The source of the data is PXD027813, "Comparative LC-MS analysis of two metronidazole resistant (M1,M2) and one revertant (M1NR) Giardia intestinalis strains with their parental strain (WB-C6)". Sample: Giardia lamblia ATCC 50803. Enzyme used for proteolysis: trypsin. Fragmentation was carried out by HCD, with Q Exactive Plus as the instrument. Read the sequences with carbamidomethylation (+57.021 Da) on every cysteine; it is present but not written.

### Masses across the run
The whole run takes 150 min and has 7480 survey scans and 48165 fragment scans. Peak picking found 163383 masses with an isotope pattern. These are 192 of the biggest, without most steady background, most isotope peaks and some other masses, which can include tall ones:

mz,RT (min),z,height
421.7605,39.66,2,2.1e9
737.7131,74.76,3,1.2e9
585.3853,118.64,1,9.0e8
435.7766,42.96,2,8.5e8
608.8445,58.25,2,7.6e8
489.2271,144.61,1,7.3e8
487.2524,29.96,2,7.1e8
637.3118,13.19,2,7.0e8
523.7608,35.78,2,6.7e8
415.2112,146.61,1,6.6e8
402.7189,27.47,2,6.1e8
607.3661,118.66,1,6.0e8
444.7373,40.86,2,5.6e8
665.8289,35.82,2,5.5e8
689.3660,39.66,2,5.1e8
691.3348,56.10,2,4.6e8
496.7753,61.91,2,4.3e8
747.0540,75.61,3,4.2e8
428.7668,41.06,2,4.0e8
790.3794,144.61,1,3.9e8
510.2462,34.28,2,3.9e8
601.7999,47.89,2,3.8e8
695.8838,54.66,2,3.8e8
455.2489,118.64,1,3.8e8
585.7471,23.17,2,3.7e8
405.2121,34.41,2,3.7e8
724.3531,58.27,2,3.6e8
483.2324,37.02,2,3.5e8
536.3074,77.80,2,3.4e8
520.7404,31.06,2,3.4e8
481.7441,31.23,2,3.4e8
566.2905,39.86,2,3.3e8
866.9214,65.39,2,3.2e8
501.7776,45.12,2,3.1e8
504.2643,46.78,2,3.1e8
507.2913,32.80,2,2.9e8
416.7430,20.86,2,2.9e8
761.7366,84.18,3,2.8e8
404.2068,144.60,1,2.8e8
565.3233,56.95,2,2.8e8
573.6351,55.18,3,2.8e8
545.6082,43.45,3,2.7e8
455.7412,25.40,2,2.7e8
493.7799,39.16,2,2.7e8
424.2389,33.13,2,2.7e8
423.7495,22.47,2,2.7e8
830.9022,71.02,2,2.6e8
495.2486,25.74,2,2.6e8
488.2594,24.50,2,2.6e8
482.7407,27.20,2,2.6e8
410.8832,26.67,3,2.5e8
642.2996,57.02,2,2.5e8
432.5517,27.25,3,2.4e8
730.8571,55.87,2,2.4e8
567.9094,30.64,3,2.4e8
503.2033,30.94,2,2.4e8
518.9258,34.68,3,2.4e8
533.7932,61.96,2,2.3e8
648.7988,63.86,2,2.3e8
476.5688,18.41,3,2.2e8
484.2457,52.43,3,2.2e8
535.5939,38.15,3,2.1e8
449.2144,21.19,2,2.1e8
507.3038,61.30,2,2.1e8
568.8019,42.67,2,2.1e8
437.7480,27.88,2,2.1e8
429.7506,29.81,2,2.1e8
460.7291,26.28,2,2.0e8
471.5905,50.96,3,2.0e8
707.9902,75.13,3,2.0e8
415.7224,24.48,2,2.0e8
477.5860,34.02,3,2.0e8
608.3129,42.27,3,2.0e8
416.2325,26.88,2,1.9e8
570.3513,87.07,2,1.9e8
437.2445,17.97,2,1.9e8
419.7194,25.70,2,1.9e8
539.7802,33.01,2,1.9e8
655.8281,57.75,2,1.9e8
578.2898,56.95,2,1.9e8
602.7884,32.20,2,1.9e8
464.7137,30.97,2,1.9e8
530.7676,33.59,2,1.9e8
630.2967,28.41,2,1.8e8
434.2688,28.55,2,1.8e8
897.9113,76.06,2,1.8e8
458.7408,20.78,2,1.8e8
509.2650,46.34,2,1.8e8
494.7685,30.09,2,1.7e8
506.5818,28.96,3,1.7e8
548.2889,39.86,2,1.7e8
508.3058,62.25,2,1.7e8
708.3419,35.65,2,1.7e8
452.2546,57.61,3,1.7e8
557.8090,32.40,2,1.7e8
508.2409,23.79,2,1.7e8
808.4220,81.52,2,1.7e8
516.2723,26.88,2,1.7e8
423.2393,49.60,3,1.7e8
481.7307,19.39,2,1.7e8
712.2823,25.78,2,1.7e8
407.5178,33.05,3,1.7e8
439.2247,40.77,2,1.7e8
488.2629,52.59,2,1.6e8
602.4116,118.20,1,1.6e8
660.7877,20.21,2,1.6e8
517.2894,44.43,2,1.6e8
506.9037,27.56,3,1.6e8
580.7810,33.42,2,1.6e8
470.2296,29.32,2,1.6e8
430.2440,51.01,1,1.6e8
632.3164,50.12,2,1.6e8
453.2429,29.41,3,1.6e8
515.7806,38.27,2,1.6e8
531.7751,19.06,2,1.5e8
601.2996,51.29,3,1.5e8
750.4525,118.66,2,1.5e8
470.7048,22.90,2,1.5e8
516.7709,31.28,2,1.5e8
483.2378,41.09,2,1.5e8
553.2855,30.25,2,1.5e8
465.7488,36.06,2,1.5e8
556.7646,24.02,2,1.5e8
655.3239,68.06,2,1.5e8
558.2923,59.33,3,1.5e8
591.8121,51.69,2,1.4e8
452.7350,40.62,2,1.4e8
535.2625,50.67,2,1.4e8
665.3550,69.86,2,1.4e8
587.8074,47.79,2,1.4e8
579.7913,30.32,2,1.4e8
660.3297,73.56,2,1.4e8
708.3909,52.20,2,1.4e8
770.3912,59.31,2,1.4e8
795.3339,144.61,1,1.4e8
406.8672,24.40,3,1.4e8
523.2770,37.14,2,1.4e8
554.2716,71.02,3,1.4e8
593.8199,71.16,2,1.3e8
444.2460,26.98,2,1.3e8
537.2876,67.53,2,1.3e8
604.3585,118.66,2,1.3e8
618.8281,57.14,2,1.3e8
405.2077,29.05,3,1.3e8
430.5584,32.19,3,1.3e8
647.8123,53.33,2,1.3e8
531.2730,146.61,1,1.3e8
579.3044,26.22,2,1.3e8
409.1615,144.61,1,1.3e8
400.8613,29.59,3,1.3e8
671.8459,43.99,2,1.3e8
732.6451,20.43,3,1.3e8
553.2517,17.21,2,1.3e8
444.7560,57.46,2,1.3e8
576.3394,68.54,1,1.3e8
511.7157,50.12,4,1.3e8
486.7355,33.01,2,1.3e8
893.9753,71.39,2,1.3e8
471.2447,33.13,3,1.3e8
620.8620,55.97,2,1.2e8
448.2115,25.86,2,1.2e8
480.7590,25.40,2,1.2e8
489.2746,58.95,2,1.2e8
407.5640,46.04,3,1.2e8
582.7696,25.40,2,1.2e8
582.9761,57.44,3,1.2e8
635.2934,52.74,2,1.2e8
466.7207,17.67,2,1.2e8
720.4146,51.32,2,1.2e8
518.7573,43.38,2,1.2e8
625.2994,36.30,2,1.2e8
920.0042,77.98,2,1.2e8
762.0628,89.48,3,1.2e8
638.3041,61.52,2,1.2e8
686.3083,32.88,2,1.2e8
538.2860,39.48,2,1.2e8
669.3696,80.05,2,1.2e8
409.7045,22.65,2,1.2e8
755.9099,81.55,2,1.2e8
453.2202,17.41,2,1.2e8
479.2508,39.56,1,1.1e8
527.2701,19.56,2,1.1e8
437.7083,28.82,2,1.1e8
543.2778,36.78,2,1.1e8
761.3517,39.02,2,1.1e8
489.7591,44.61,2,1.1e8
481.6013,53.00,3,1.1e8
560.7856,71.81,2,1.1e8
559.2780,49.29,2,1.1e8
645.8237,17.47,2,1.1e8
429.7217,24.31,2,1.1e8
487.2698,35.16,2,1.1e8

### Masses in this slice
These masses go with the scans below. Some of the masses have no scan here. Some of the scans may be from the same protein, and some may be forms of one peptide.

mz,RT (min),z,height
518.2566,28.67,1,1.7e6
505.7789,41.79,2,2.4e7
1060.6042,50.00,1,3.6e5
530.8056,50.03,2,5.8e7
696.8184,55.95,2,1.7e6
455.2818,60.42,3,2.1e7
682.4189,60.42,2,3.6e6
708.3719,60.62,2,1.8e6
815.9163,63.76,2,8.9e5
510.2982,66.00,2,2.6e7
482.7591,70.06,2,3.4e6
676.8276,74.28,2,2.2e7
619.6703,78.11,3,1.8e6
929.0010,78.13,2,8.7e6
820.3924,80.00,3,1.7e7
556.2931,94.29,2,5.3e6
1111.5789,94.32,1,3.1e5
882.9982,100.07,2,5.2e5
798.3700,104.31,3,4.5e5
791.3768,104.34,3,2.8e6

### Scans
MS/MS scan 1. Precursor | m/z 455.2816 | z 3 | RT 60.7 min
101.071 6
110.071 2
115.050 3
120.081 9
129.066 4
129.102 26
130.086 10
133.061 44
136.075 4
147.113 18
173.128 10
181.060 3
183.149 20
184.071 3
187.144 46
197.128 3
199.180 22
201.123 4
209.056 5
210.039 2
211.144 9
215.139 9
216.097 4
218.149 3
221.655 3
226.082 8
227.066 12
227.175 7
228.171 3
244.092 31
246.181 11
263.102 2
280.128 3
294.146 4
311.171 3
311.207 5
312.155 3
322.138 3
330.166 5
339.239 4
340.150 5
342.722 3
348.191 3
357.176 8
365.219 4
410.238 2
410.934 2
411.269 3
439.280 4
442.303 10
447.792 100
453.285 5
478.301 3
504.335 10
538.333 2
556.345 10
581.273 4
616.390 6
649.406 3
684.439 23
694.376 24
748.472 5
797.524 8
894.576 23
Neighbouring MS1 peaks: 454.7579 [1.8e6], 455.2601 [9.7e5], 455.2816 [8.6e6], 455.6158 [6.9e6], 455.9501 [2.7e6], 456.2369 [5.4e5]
Candidate sequences:
#1 DQLIPIKNPVVK (confidence 99%)
Protein: Pyruvate-flavodoxin oxidoreductase (GL50803_0017063, A8B852)
Identified fragments: 147.113 (y1), 246.181 (y2), 173.128 (y3^2), 442.303 (y4), 221.655 (y4^2), 556.345 (y5), 684.439 (y6), 342.722 (y6^2), 797.524 (y7), 894.576 (y8), 447.792 (y8^2), 504.335 (y9^2), 244.092 (b2), 357.176 (b3), 129.102 (y1-H2O), 130.086 (y1-NH3), 228.171 (y2-H2O), 439.280 (y8-NH3^2), 616.390 (y11-NH3^2), 226.082 (b2-H2O), 227.066 (b2-NH3), 340.150 (b3-NH3), 216.097 (a2), 183.149 (internal-IP-CO), 197.128 (internal-PV), 199.180 (internal-LI-CO), 211.144 (internal-IP), 227.175 (internal-LI), 311.171 (internal-NPV), 339.239 (internal-PIK), 410.238 (internal-NPVV), 649.406 (internal-PIKNPV), 101.071 (imm Q)

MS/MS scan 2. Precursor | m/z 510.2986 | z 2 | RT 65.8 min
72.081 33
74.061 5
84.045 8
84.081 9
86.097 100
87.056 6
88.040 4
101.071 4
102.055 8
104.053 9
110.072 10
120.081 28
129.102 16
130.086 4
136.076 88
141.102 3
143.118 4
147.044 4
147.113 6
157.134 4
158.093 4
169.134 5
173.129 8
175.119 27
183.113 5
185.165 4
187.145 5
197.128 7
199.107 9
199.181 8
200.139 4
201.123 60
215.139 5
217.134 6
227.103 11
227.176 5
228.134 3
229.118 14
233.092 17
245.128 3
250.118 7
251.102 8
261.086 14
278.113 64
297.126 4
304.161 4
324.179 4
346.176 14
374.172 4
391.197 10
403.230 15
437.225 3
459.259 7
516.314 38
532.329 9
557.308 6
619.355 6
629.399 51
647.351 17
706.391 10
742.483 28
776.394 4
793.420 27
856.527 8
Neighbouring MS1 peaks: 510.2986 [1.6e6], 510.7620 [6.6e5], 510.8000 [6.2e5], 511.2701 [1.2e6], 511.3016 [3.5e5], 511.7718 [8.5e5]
Candidate sequences:
#1 YNILLVER (confidence 99%)
Protein: Pyruvate-flavodoxin oxidoreductase (GL50803_0017063, A8B852)
Identified fragments: 175.119 (y1), 304.161 (y2), 403.230 (y3), 516.314 (y4), 629.399 (y5), 742.483 (y6), 856.527 (y7), 278.113 (b2), 391.197 (b3), 158.093 (y1-NH3), 261.086 (b2-NH3), 374.172 (b3-NH3), 250.118 (a2), 199.181 (internal-IL-CO), 200.139 (internal-NI-CO), 201.123 (internal-VE-CO), 227.176 (internal-IL), 228.134 (internal-NI), 229.118 (internal-VE), 72.081 (imm V), 84.045 (imm E-H2O), 86.097 (imm L/I), 87.056 (imm N), 102.055 (imm E), 136.076 (imm Y)

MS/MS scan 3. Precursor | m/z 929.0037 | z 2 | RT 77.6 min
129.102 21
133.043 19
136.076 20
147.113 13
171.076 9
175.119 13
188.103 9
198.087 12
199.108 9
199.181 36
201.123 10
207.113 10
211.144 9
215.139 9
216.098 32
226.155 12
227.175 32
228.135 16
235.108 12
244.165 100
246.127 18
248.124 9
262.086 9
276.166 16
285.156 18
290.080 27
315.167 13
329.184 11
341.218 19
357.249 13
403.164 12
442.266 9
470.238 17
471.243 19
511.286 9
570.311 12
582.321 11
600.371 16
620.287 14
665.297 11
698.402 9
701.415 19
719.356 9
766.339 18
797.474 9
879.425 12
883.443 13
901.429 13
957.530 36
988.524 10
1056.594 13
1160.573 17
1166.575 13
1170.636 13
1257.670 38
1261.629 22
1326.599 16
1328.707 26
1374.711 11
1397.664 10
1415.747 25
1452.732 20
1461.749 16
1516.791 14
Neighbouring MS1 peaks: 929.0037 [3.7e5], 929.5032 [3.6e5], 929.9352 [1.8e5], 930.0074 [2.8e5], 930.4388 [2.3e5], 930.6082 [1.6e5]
Candidate sequences:
#1 LLNTSASNVEEVTAAIPK (confidence 99%)
Protein: Pyruvate-flavodoxin oxidoreductase (GL50803_0017063, A8B852)
Identified fragments: 147.113 (y1), 244.165 (y2), 357.249 (y3), 600.371 (y6), 957.530 (y9), 1056.594 (y10), 1170.636 (y11), 1257.670 (y12), 1328.707 (y13), 1415.747 (y14), 1516.791 (y15), 227.175 (b2), 341.218 (b3), 442.266 (b4), 129.102 (y1-H2O), 226.155 (y2-H2O), 511.286 (b5-H2O), 582.321 (b6-H2O), 199.181 (a2), 188.103 (internal-NT-CO), 198.087 (internal-NT-H2O), 201.123 (internal-VT), 211.144 (internal-IP), 216.098 (internal-NT), 228.135 (internal-LN), 329.184 (internal-LNT)

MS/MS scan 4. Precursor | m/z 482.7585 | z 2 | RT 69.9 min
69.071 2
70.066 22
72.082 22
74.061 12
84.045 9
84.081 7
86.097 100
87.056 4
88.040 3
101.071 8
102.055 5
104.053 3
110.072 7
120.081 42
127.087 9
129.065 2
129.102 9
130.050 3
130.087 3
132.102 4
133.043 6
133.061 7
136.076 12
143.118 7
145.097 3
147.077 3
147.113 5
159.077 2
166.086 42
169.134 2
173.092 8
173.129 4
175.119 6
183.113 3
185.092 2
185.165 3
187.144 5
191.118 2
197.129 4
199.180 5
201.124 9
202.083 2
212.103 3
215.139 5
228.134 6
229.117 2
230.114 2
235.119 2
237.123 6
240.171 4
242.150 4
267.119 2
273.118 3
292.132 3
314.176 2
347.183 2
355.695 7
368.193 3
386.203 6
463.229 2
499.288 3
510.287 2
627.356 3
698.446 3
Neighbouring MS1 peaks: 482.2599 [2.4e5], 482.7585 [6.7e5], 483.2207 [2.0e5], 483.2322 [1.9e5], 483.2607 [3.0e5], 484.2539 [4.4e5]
Candidate sequences:
#1 INSALQTAF (confidence 99%)
Protein: Pyruvate-flavodoxin oxidoreductase (GL50803_0017063, A8B852)
Identified fragments: 166.086 (y1), 237.123 (y2), 228.134 (b2), 386.203 (b4), 499.288 (b5), 368.193 (b4-H2O), 145.097 (internal-TA-CO), 159.077 (internal-SA), 173.092 (internal-TA), 202.083 (internal-NS), 212.103 (internal-QT-H2O), 230.114 (internal-QT), 242.150 (internal-LQ), 273.118 (internal-NSA), 74.061 (imm T), 84.045 (imm Q-NH3), 86.097 (imm L/I), 87.056 (imm N), 101.071 (imm Q), 120.081 (imm F)

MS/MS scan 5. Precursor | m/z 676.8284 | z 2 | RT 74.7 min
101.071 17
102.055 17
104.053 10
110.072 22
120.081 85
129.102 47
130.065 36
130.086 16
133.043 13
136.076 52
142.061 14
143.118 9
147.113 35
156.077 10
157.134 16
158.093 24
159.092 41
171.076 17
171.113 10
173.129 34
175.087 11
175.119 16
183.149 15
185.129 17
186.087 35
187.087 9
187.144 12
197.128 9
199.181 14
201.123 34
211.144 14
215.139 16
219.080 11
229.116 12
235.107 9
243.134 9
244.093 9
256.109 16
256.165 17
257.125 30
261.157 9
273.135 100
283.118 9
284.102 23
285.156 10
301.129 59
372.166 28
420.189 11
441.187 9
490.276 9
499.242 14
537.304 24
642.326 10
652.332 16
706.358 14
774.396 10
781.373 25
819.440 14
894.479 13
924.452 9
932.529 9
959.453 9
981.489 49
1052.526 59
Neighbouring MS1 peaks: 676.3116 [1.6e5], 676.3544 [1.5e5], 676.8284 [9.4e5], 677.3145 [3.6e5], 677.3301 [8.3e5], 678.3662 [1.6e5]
Candidate sequences:
#1 NWASIEDGSFVK (confidence 99%)
Protein: Pyruvate-flavodoxin oxidoreductase (GL50803_0017063, A8B852)
Identified fragments: 147.113 (y1), 537.304 (y5), 652.332 (y6), 781.373 (y7), 981.489 (y9), 1052.526 (y10), 301.129 (b2), 372.166 (b3), 129.102 (y1-H2O), 130.086 (y1-NH3), 283.118 (b2-H2O), 284.102 (b2-NH3), 441.187 (b4-H2O), 273.135 (a2), 173.129 (internal-SI-CO), 201.123 (internal-SI), 215.139 (internal-IE-CO), 235.107 (internal-SF), 243.134 (internal-IE), 102.055 (imm E), 120.081 (imm F), 159.092 (imm W)

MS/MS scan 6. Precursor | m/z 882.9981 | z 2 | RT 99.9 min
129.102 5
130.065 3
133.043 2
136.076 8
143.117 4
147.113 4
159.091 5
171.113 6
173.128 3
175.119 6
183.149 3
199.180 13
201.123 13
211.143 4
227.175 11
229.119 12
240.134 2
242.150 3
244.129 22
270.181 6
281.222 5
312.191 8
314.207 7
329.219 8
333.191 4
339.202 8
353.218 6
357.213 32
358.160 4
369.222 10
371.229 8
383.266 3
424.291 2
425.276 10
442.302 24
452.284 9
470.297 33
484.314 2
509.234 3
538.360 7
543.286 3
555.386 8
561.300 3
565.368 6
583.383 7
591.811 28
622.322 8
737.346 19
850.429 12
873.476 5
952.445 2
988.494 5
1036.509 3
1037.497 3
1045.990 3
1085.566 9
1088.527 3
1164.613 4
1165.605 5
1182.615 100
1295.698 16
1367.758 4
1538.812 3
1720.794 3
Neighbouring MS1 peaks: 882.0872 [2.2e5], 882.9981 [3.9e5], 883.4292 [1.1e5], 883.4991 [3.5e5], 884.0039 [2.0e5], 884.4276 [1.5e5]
Candidate sequences:
#1 LLSGVLPPDQAIDIWK (confidence 99%)
Protein: Pyruvate-flavodoxin oxidoreductase (GL50803_0017063, A8B852)
Identified fragments: 147.113 (y1), 333.191 (y2), 561.300 (y4), 873.476 (y7), 1085.566 (y9), 543.286 (y9^2), 1182.615 (y10), 591.811 (y10^2), 1295.698 (y11), 1538.812 (y14), 227.175 (b2), 314.207 (b3), 371.229 (b4), 470.297 (b5), 583.383 (b6), 129.102 (y1-H2O), 1164.613 (y10-H2O), 353.218 (b4-H2O), 452.284 (b5-H2O), 565.368 (b6-H2O), 199.180 (a2), 442.302 (a5), 555.386 (a6), 173.128 (internal-LS-CO), 183.149 (internal-LP-CO), 201.123 (internal-LS), 211.143 (internal-LP), 229.119 (internal-ID), 244.129 (internal-SGV), 270.181 (internal-GVL), 357.213 (internal-LSGV), 509.234 (internal-PPDQA), 622.322 (internal-PPDQAI), 159.091 (imm W)

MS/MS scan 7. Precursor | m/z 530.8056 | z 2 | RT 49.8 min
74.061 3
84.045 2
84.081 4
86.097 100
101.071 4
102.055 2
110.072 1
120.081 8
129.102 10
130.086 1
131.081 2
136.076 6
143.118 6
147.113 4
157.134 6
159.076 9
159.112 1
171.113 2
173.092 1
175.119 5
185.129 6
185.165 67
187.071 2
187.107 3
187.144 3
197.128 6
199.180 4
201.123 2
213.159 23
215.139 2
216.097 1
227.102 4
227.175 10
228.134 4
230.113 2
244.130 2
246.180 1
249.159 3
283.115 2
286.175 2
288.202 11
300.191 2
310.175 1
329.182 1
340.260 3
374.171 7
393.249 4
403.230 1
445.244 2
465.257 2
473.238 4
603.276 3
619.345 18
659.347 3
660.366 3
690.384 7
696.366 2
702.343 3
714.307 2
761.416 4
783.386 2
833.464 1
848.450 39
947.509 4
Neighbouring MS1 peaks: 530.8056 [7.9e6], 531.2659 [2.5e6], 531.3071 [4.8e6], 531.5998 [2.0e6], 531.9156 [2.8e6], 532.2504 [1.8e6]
Candidate sequences:
#1 IVSAAPEFVK (confidence 99%)
Protein: Pyruvate-flavodoxin oxidoreductase (GL50803_0017063, A8B852)
Identified fragments: 147.113 (y1), 246.180 (y2), 393.249 (y3), 619.345 (y5), 310.175 (y5^2), 690.384 (y6), 761.416 (y7), 848.450 (y8), 947.509 (y9), 213.159 (b2), 300.191 (b3), 129.102 (y1-H2O), 130.086 (y1-NH3), 465.257 (y9-H2O^2), 185.165 (a2), 131.081 (internal-SA-CO), 159.076 (internal-SA), 159.112 (internal-VS-CO), 187.107 (internal-VS), 227.102 (internal-PE), 230.113 (internal-SAA), 329.182 (internal-VSAA), 374.171 (internal-PEF), 473.238 (internal-PEFV), 84.045 (imm E-H2O), 84.081 (imm K-NH3), 86.097 (imm L/I), 102.055 (imm E), 120.081 (imm F)

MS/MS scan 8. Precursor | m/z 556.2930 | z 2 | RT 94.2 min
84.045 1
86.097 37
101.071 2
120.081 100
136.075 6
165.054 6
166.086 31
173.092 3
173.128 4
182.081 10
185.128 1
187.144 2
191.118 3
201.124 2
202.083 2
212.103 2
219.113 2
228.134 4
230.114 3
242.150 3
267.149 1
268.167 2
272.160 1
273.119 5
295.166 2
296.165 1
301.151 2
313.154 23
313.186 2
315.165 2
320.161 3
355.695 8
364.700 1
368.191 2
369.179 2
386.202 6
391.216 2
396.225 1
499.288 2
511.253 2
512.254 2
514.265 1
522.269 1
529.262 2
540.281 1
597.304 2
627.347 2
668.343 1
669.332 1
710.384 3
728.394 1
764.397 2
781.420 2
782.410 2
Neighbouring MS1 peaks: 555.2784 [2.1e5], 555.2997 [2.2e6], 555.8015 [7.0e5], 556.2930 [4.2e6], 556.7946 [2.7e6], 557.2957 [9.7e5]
Compared with scan 4, the neutral mass is about 147.07 Da heavier. Recurring here: scan 4's b2, b4, b5 and y1.
Candidate sequences:
#1 INSALQTAFF (confidence 99%)
Protein: Pyruvate-flavodoxin oxidoreductase (GL50803_0017063, A8B852)
Identified fragments: 166.086 (y1), 313.154 (y2), 228.134 (b2), 315.165 (b3), 386.202 (b4), 499.288 (b5), 627.347 (b6), 728.394 (b7), 368.191 (b4-H2O), 369.179 (b4-NH3), 710.384 (b7-H2O), 781.420 (b8-H2O), 782.410 (b8-NH3), 173.092 (internal-TA), 185.128 (internal-AL), 191.118 (internal-AF-CO), 202.083 (internal-NS), 212.103 (internal-QT-H2O), 219.113 (internal-AF), 230.114 (internal-QT), 242.150 (internal-LQ), 272.160 (internal-SAL), 273.119 (internal-NSA), 301.151 (internal-QTA), 313.186 (internal-ALQ), 320.161 (internal-TAF), 84.045 (imm Q-NH3), 86.097 (imm L/I), 101.071 (imm Q), 120.081 (imm F)

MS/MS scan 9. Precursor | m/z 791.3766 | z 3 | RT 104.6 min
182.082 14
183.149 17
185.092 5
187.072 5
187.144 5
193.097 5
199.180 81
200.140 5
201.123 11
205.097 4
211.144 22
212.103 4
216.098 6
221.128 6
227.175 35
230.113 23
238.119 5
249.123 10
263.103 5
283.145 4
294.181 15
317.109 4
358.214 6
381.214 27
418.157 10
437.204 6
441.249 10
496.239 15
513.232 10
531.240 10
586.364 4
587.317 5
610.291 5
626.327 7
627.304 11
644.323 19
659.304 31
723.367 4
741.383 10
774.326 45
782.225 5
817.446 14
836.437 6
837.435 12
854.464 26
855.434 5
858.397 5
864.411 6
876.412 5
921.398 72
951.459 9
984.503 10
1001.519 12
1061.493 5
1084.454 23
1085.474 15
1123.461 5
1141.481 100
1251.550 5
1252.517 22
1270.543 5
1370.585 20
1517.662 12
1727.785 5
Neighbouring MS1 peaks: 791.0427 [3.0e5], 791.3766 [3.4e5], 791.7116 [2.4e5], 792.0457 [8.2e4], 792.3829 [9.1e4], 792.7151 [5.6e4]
Candidate sequences:
#1 IISDNTPLFTQGYFDYDSFK via the M+1 peak (confidence 99%)
Protein: Pyruvate-flavodoxin oxidoreductase (GL50803_0017063, A8B852)
Identified fragments: 294.181 (y2), 381.214 (y3), 496.239 (y4), 659.304 (y5), 774.326 (y6), 921.398 (y7), 1084.454 (y8), 1141.481 (y9), 1370.585 (y11), 1517.662 (y12), 1727.785 (y14), 864.411 (y14^2), 227.175 (b2), 644.323 (b6), 741.383 (b7), 854.464 (b8), 1001.519 (b9), 1123.461 (y9-H2O), 1251.550 (y10-H2O), 1252.517 (y10-NH3), 627.304 (b6-NH3), 723.367 (b7-H2O), 836.437 (b8-H2O), 837.435 (b8-NH3), 984.503 (b9-NH3), 199.180 (a2), 183.149 (internal-PL-CO), 201.123 (internal-IS), 211.144 (internal-PL), 212.103 (internal-TQ-H2O), 216.098 (internal-NT), 221.128 (internal-FT-CO), 230.113 (internal-TQ), 249.123 (internal-FT), 263.103 (internal-FD), 317.109 (internal-SDN), 358.214 (internal-PLF), 418.157 (internal-SDNT), 587.317 (internal-PLFTQ)

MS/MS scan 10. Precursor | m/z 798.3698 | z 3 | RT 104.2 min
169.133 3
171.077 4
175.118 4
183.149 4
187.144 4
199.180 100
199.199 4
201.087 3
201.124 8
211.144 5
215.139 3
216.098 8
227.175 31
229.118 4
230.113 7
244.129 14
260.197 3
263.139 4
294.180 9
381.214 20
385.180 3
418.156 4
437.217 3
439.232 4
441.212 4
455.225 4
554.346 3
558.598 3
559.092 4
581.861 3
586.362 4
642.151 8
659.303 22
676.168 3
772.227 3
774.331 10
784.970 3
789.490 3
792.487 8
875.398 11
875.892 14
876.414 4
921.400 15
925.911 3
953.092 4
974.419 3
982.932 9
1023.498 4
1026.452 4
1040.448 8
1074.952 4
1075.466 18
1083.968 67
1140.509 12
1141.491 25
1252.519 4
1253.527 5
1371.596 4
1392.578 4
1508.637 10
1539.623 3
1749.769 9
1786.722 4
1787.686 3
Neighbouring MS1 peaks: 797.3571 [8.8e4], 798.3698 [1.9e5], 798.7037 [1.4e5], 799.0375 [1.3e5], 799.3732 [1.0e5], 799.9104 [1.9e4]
Candidate sequences: no confident match

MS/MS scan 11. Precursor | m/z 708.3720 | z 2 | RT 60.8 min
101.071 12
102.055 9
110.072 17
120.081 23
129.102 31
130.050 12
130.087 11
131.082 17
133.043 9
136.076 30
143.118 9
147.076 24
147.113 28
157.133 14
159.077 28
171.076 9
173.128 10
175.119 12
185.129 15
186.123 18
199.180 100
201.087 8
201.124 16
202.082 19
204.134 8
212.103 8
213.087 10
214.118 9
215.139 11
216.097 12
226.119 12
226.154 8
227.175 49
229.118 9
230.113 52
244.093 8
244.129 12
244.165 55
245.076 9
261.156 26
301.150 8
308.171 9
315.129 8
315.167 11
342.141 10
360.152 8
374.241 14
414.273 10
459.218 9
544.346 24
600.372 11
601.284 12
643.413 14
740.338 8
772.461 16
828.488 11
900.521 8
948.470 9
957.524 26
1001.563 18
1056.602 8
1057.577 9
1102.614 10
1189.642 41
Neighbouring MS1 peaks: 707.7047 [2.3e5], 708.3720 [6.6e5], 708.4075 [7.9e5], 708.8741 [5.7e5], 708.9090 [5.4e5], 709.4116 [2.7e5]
Compared with scan 3, this peptide measures about 441.26 Da lighter. Recurring here: that scan's y1, y2, y6, y9 and y10.
Candidate sequences:
#1 SASNVEEVTAAIPK (confidence 99%)
Protein: Pyruvate-flavodoxin oxidoreductase (GL50803_0017063, A8B852)
Identified fragments: 147.113 (y1), 244.165 (y2), 600.372 (y6), 828.488 (y8), 957.524 (y9), 1056.602 (y10), 159.077 (b2), 360.152 (b4), 459.218 (b5), 129.102 (y1-H2O), 130.087 (y1-NH3), 226.154 (y2-H2O), 342.141 (b4-H2O), 131.082 (a2), 226.119 (internal-TAA-H2O), 244.129 (internal-TAA), 301.150 (internal-SNV), 102.055 (imm E)

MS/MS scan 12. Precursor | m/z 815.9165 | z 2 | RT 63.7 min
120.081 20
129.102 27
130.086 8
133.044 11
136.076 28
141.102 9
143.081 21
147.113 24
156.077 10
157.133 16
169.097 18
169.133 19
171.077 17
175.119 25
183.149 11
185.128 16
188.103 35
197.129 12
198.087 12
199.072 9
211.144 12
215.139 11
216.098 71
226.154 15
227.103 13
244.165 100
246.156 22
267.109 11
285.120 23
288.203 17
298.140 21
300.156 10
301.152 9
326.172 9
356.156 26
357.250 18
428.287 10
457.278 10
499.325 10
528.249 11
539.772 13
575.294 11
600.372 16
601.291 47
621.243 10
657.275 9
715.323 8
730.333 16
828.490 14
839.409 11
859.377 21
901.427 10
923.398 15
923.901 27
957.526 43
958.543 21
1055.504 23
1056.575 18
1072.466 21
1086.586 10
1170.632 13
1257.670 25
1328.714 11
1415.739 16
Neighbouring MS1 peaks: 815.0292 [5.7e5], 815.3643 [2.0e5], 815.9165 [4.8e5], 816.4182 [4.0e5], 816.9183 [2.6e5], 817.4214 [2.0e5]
Against scan 11, the neutral mass is about 215.09 Da heavier. Recurring here: scan 11's y1, y2, y6, y8 and y9.
Candidate sequences:
#1 NTSASNVEEVTAAIPK (confidence 99%)
Protein: Pyruvate-flavodoxin oxidoreductase (GL50803_0017063, A8B852)
Identified fragments: 147.113 (y1), 244.165 (y2), 357.250 (y3), 428.287 (y4), 499.325 (y5), 600.372 (y6), 828.490 (y8), 957.526 (y9), 1170.632 (y11), 1257.670 (y12), 1328.714 (y13), 1415.739 (y14), 216.098 (b2), 129.102 (y1-H2O), 130.086 (y1-NH3), 226.154 (y2-H2O), 198.087 (b2-H2O), 199.072 (b2-NH3), 285.120 (b3-H2O), 356.156 (b4-H2O), 188.103 (a2), 143.081 (internal-AA), 157.133 (internal-AI-CO), 183.149 (internal-IP-CO), 185.128 (internal-AI), 211.144 (internal-IP), 301.152 (internal-SNV)

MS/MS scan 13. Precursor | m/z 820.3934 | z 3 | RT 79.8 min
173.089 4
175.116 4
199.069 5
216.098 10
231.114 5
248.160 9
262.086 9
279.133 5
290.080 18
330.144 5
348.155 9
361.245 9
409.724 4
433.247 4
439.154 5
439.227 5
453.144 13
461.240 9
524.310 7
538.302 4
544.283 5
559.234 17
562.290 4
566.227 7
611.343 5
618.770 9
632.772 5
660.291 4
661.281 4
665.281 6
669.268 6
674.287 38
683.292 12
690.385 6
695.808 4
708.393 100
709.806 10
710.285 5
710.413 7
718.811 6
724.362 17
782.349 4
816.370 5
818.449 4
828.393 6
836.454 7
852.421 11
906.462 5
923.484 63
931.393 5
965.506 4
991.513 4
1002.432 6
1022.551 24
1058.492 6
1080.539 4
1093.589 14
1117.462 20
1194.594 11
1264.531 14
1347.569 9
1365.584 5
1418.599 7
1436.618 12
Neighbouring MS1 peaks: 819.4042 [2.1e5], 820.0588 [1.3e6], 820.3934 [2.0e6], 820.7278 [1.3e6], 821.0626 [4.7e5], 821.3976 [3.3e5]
Candidate sequences:
#1 CEYLIHDADFTAVSQPSYLTK via the M+1 peak (confidence 99%)
Protein: Pyruvate-flavodoxin oxidoreductase (GL50803_0017063, A8B852)
Identified fragments: 248.160 (y2), 361.245 (y3), 524.310 (y4), 611.343 (y5), 708.393 (y6), 836.454 (y7), 923.484 (y8), 1022.551 (y9), 1093.589 (y10), 290.080 (b2), 453.144 (b3), 566.227 (b4), 816.370 (b6), 931.393 (b7), 1002.432 (b8), 1117.462 (b9), 559.234 (b9^2), 1264.531 (b10), 632.772 (b10^2), 1365.584 (b11), 683.292 (b11^2), 1436.618 (b12), 718.811 (b12^2), 690.385 (y6-H2O), 818.449 (y7-H2O), 409.724 (y7-H2O^2), 906.462 (y8-NH3), 1347.569 (b11-H2O), 674.287 (b11-H2O^2), 1418.599 (b12-H2O), 709.806 (b12-H2O^2), 262.086 (a2), 216.098 (internal-SQ), 330.144 (internal-PSY-H2O), 348.155 (internal-PSY), 439.154 (internal-HDAD), 461.240 (internal-PSYL), 562.290 (internal-PSYLT)

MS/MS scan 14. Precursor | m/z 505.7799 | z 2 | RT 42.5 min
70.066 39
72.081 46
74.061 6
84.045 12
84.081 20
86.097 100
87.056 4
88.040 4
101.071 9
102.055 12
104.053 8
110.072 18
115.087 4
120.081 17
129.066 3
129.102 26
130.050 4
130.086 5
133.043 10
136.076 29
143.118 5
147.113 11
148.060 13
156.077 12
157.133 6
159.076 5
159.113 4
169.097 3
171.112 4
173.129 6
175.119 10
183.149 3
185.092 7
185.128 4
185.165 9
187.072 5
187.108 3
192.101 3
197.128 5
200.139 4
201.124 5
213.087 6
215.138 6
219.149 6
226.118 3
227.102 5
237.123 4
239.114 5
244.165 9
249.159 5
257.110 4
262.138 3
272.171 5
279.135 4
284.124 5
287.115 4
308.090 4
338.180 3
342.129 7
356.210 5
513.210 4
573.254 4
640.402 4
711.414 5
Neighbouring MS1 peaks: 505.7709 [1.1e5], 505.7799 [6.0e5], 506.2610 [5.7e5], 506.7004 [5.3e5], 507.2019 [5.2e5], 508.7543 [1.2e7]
Candidate sequences:
#1 DPASPSLVPK (confidence 98%)
Protein: Pyruvate-flavodoxin oxidoreductase (GL50803_0017063, A8B852)
Identified fragments: 147.113 (y1), 244.165 (y2), 640.402 (y6), 213.087 (b2), 284.124 (b3), 129.102 (y1-H2O), 130.086 (y1-NH3), 88.040 (a1), 185.092 (a2), 70.066 (imm P), 72.081 (imm V), 84.081 (imm K-NH3), 86.097 (imm L/I)

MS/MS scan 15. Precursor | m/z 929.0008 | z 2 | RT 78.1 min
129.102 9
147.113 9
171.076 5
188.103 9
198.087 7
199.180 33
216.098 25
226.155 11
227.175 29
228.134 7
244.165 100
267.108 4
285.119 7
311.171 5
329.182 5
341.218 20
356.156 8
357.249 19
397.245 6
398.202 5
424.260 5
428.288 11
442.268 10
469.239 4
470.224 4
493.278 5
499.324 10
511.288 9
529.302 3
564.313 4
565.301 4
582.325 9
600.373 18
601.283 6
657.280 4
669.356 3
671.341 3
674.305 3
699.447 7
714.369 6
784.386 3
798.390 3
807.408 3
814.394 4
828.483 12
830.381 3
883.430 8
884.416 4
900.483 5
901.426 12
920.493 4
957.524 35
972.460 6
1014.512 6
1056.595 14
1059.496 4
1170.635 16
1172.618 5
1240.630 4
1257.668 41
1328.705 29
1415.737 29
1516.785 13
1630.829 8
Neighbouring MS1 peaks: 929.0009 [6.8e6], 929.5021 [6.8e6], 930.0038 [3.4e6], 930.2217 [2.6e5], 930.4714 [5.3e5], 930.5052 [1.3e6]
Same precursor as scan 3. The peaks in common include that scan's y6, y9, y10, y11, y12, y13, y14 and y15.
Candidate sequences:
#1 LLNTSASNVEEVTAAIPK (confidence 99%)
Protein: Pyruvate-flavodoxin oxidoreductase (GL50803_0017063, A8B852)
Identified fragments: 147.113 (y1), 244.165 (y2), 357.249 (y3), 428.288 (y4), 499.324 (y5), 600.373 (y6), 699.447 (y7), 828.483 (y8), 957.524 (y9), 1056.595 (y10), 1170.635 (y11), 1257.668 (y12), 1328.705 (y13), 1415.737 (y14), 1516.785 (y15), 1630.829 (y16), 227.175 (b2), 341.218 (b3), 442.268 (b4), 529.302 (b5), 900.483 (b9), 129.102 (y1-H2O), 226.155 (y2-H2O), 807.408 (y16-NH3^2), 424.260 (b4-H2O), 511.288 (b5-H2O), 582.325 (b6-H2O), 669.356 (b7-H2O), 784.386 (b8-NH3), 199.180 (a2), 920.493 (p-NH3^2), 188.103 (internal-NT-CO), 198.087 (internal-NT-H2O), 216.098 (internal-NT), 228.134 (internal-LN), 311.171 (internal-LNT-H2O), 329.182 (internal-LNT)

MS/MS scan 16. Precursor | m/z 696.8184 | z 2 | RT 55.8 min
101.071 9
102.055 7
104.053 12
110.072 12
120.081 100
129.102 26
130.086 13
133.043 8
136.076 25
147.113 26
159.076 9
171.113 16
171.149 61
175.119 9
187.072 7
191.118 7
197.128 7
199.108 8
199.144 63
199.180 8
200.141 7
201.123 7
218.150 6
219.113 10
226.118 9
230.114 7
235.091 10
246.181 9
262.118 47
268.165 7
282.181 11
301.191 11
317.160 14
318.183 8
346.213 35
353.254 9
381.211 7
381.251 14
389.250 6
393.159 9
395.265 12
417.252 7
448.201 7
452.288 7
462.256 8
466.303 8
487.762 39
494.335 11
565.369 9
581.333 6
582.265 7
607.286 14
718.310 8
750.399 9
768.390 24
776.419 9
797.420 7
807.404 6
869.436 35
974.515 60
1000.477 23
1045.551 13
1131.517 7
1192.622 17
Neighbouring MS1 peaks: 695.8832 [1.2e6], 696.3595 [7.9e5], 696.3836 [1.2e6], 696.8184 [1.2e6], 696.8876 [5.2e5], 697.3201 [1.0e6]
Candidate sequences:
#1 GGFMMTGTTQYAK (confidence 99%)
Protein: Pyruvate-flavodoxin oxidoreductase (GL50803_0017063, A8B852)
Identified fragments: 147.113 (y1), 218.150 (y2), 381.211 (y3), 768.390 (y7), 869.436 (y8), 1000.477 (y9), 1131.517 (y10), 262.118 (b3), 393.159 (b4), 129.102 (y1-H2O), 130.086 (y1-NH3), 200.141 (y2-H2O), 201.123 (y2-NH3), 101.071 (imm Q), 104.053 (imm M), 120.081 (imm F), 136.076 (imm Y)
Another precursor seems to contribute: VVFAPTSQVSEVK (2+), giving 199.144 (b2), 246.181 (y2), 346.213 (b3), 417.252 (b4), 462.256 (y4), 776.419 (y7), 974.515 (y9), 1045.551 (y10), 1192.622 (y11)

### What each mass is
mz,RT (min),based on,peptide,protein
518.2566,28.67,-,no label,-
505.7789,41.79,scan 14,DPASPSLVPK,Pyruvate-flavodoxin oxidoreductase (A8B852)
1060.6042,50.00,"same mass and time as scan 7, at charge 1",IVSAAPEFVK,Pyruvate-flavodoxin oxidoreductase (A8B852)
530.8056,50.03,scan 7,IVSAAPEFVK,Pyruvate-flavodoxin oxidoreductase (A8B852)
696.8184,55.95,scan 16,GGFMMTGTTQYAK,Pyruvate-flavodoxin oxidoreductase (A8B852)
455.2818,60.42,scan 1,DQLIPIKNPVVK,Pyruvate-flavodoxin oxidoreductase (A8B852)
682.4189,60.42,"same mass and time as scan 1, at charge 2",DQLIPIKNPVVK,Pyruvate-flavodoxin oxidoreductase (A8B852)
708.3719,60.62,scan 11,SASNVEEVTAAIPK,Pyruvate-flavodoxin oxidoreductase (A8B852)
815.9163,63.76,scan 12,NTSASNVEEVTAAIPK,Pyruvate-flavodoxin oxidoreductase (A8B852)
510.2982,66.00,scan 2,YNILLVER,Pyruvate-flavodoxin oxidoreductase (A8B852)
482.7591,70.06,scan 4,INSALQTAF,Pyruvate-flavodoxin oxidoreductase (A8B852)
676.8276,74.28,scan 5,NWASIEDGSFVK,Pyruvate-flavodoxin oxidoreductase (A8B852)
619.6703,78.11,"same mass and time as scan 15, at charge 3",LLNTSASNVEEVTAAIPK,Pyruvate-flavodoxin oxidoreductase (A8B852)
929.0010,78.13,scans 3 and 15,LLNTSASNVEEVTAAIPK,Pyruvate-flavodoxin oxidoreductase (A8B852)
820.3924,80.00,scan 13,CEYLIHDADFTAVSQPSYLTK via the M+1 peak,Pyruvate-flavodoxin oxidoreductase (A8B852)
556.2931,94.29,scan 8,INSALQTAFF,Pyruvate-flavodoxin oxidoreductase (A8B852)
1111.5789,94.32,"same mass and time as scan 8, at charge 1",INSALQTAFF,Pyruvate-flavodoxin oxidoreductase (A8B852)
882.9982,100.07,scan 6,LLSGVLPPDQAIDIWK,Pyruvate-flavodoxin oxidoreductase (A8B852)
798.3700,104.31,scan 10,no label,-
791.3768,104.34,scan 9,IISDNTPLFTQGYFDYDSFK via the M+1 peak,Pyruvate-flavodoxin oxidoreductase (A8B852)

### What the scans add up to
- Scans 1, 2, 3, 4, 5, 6, 7, 8, 9, 11, 12, 13, 14, 15 and 16: 14 peptides of Pyruvate-flavodoxin oxidoreductase (GL50803_0017063, A8B852). These scans cover residues 409-418, 443-462, 480-508, 516-533, 564-589, 628-639, 648-657, 679-691 and 740-751 of its 1199 residues.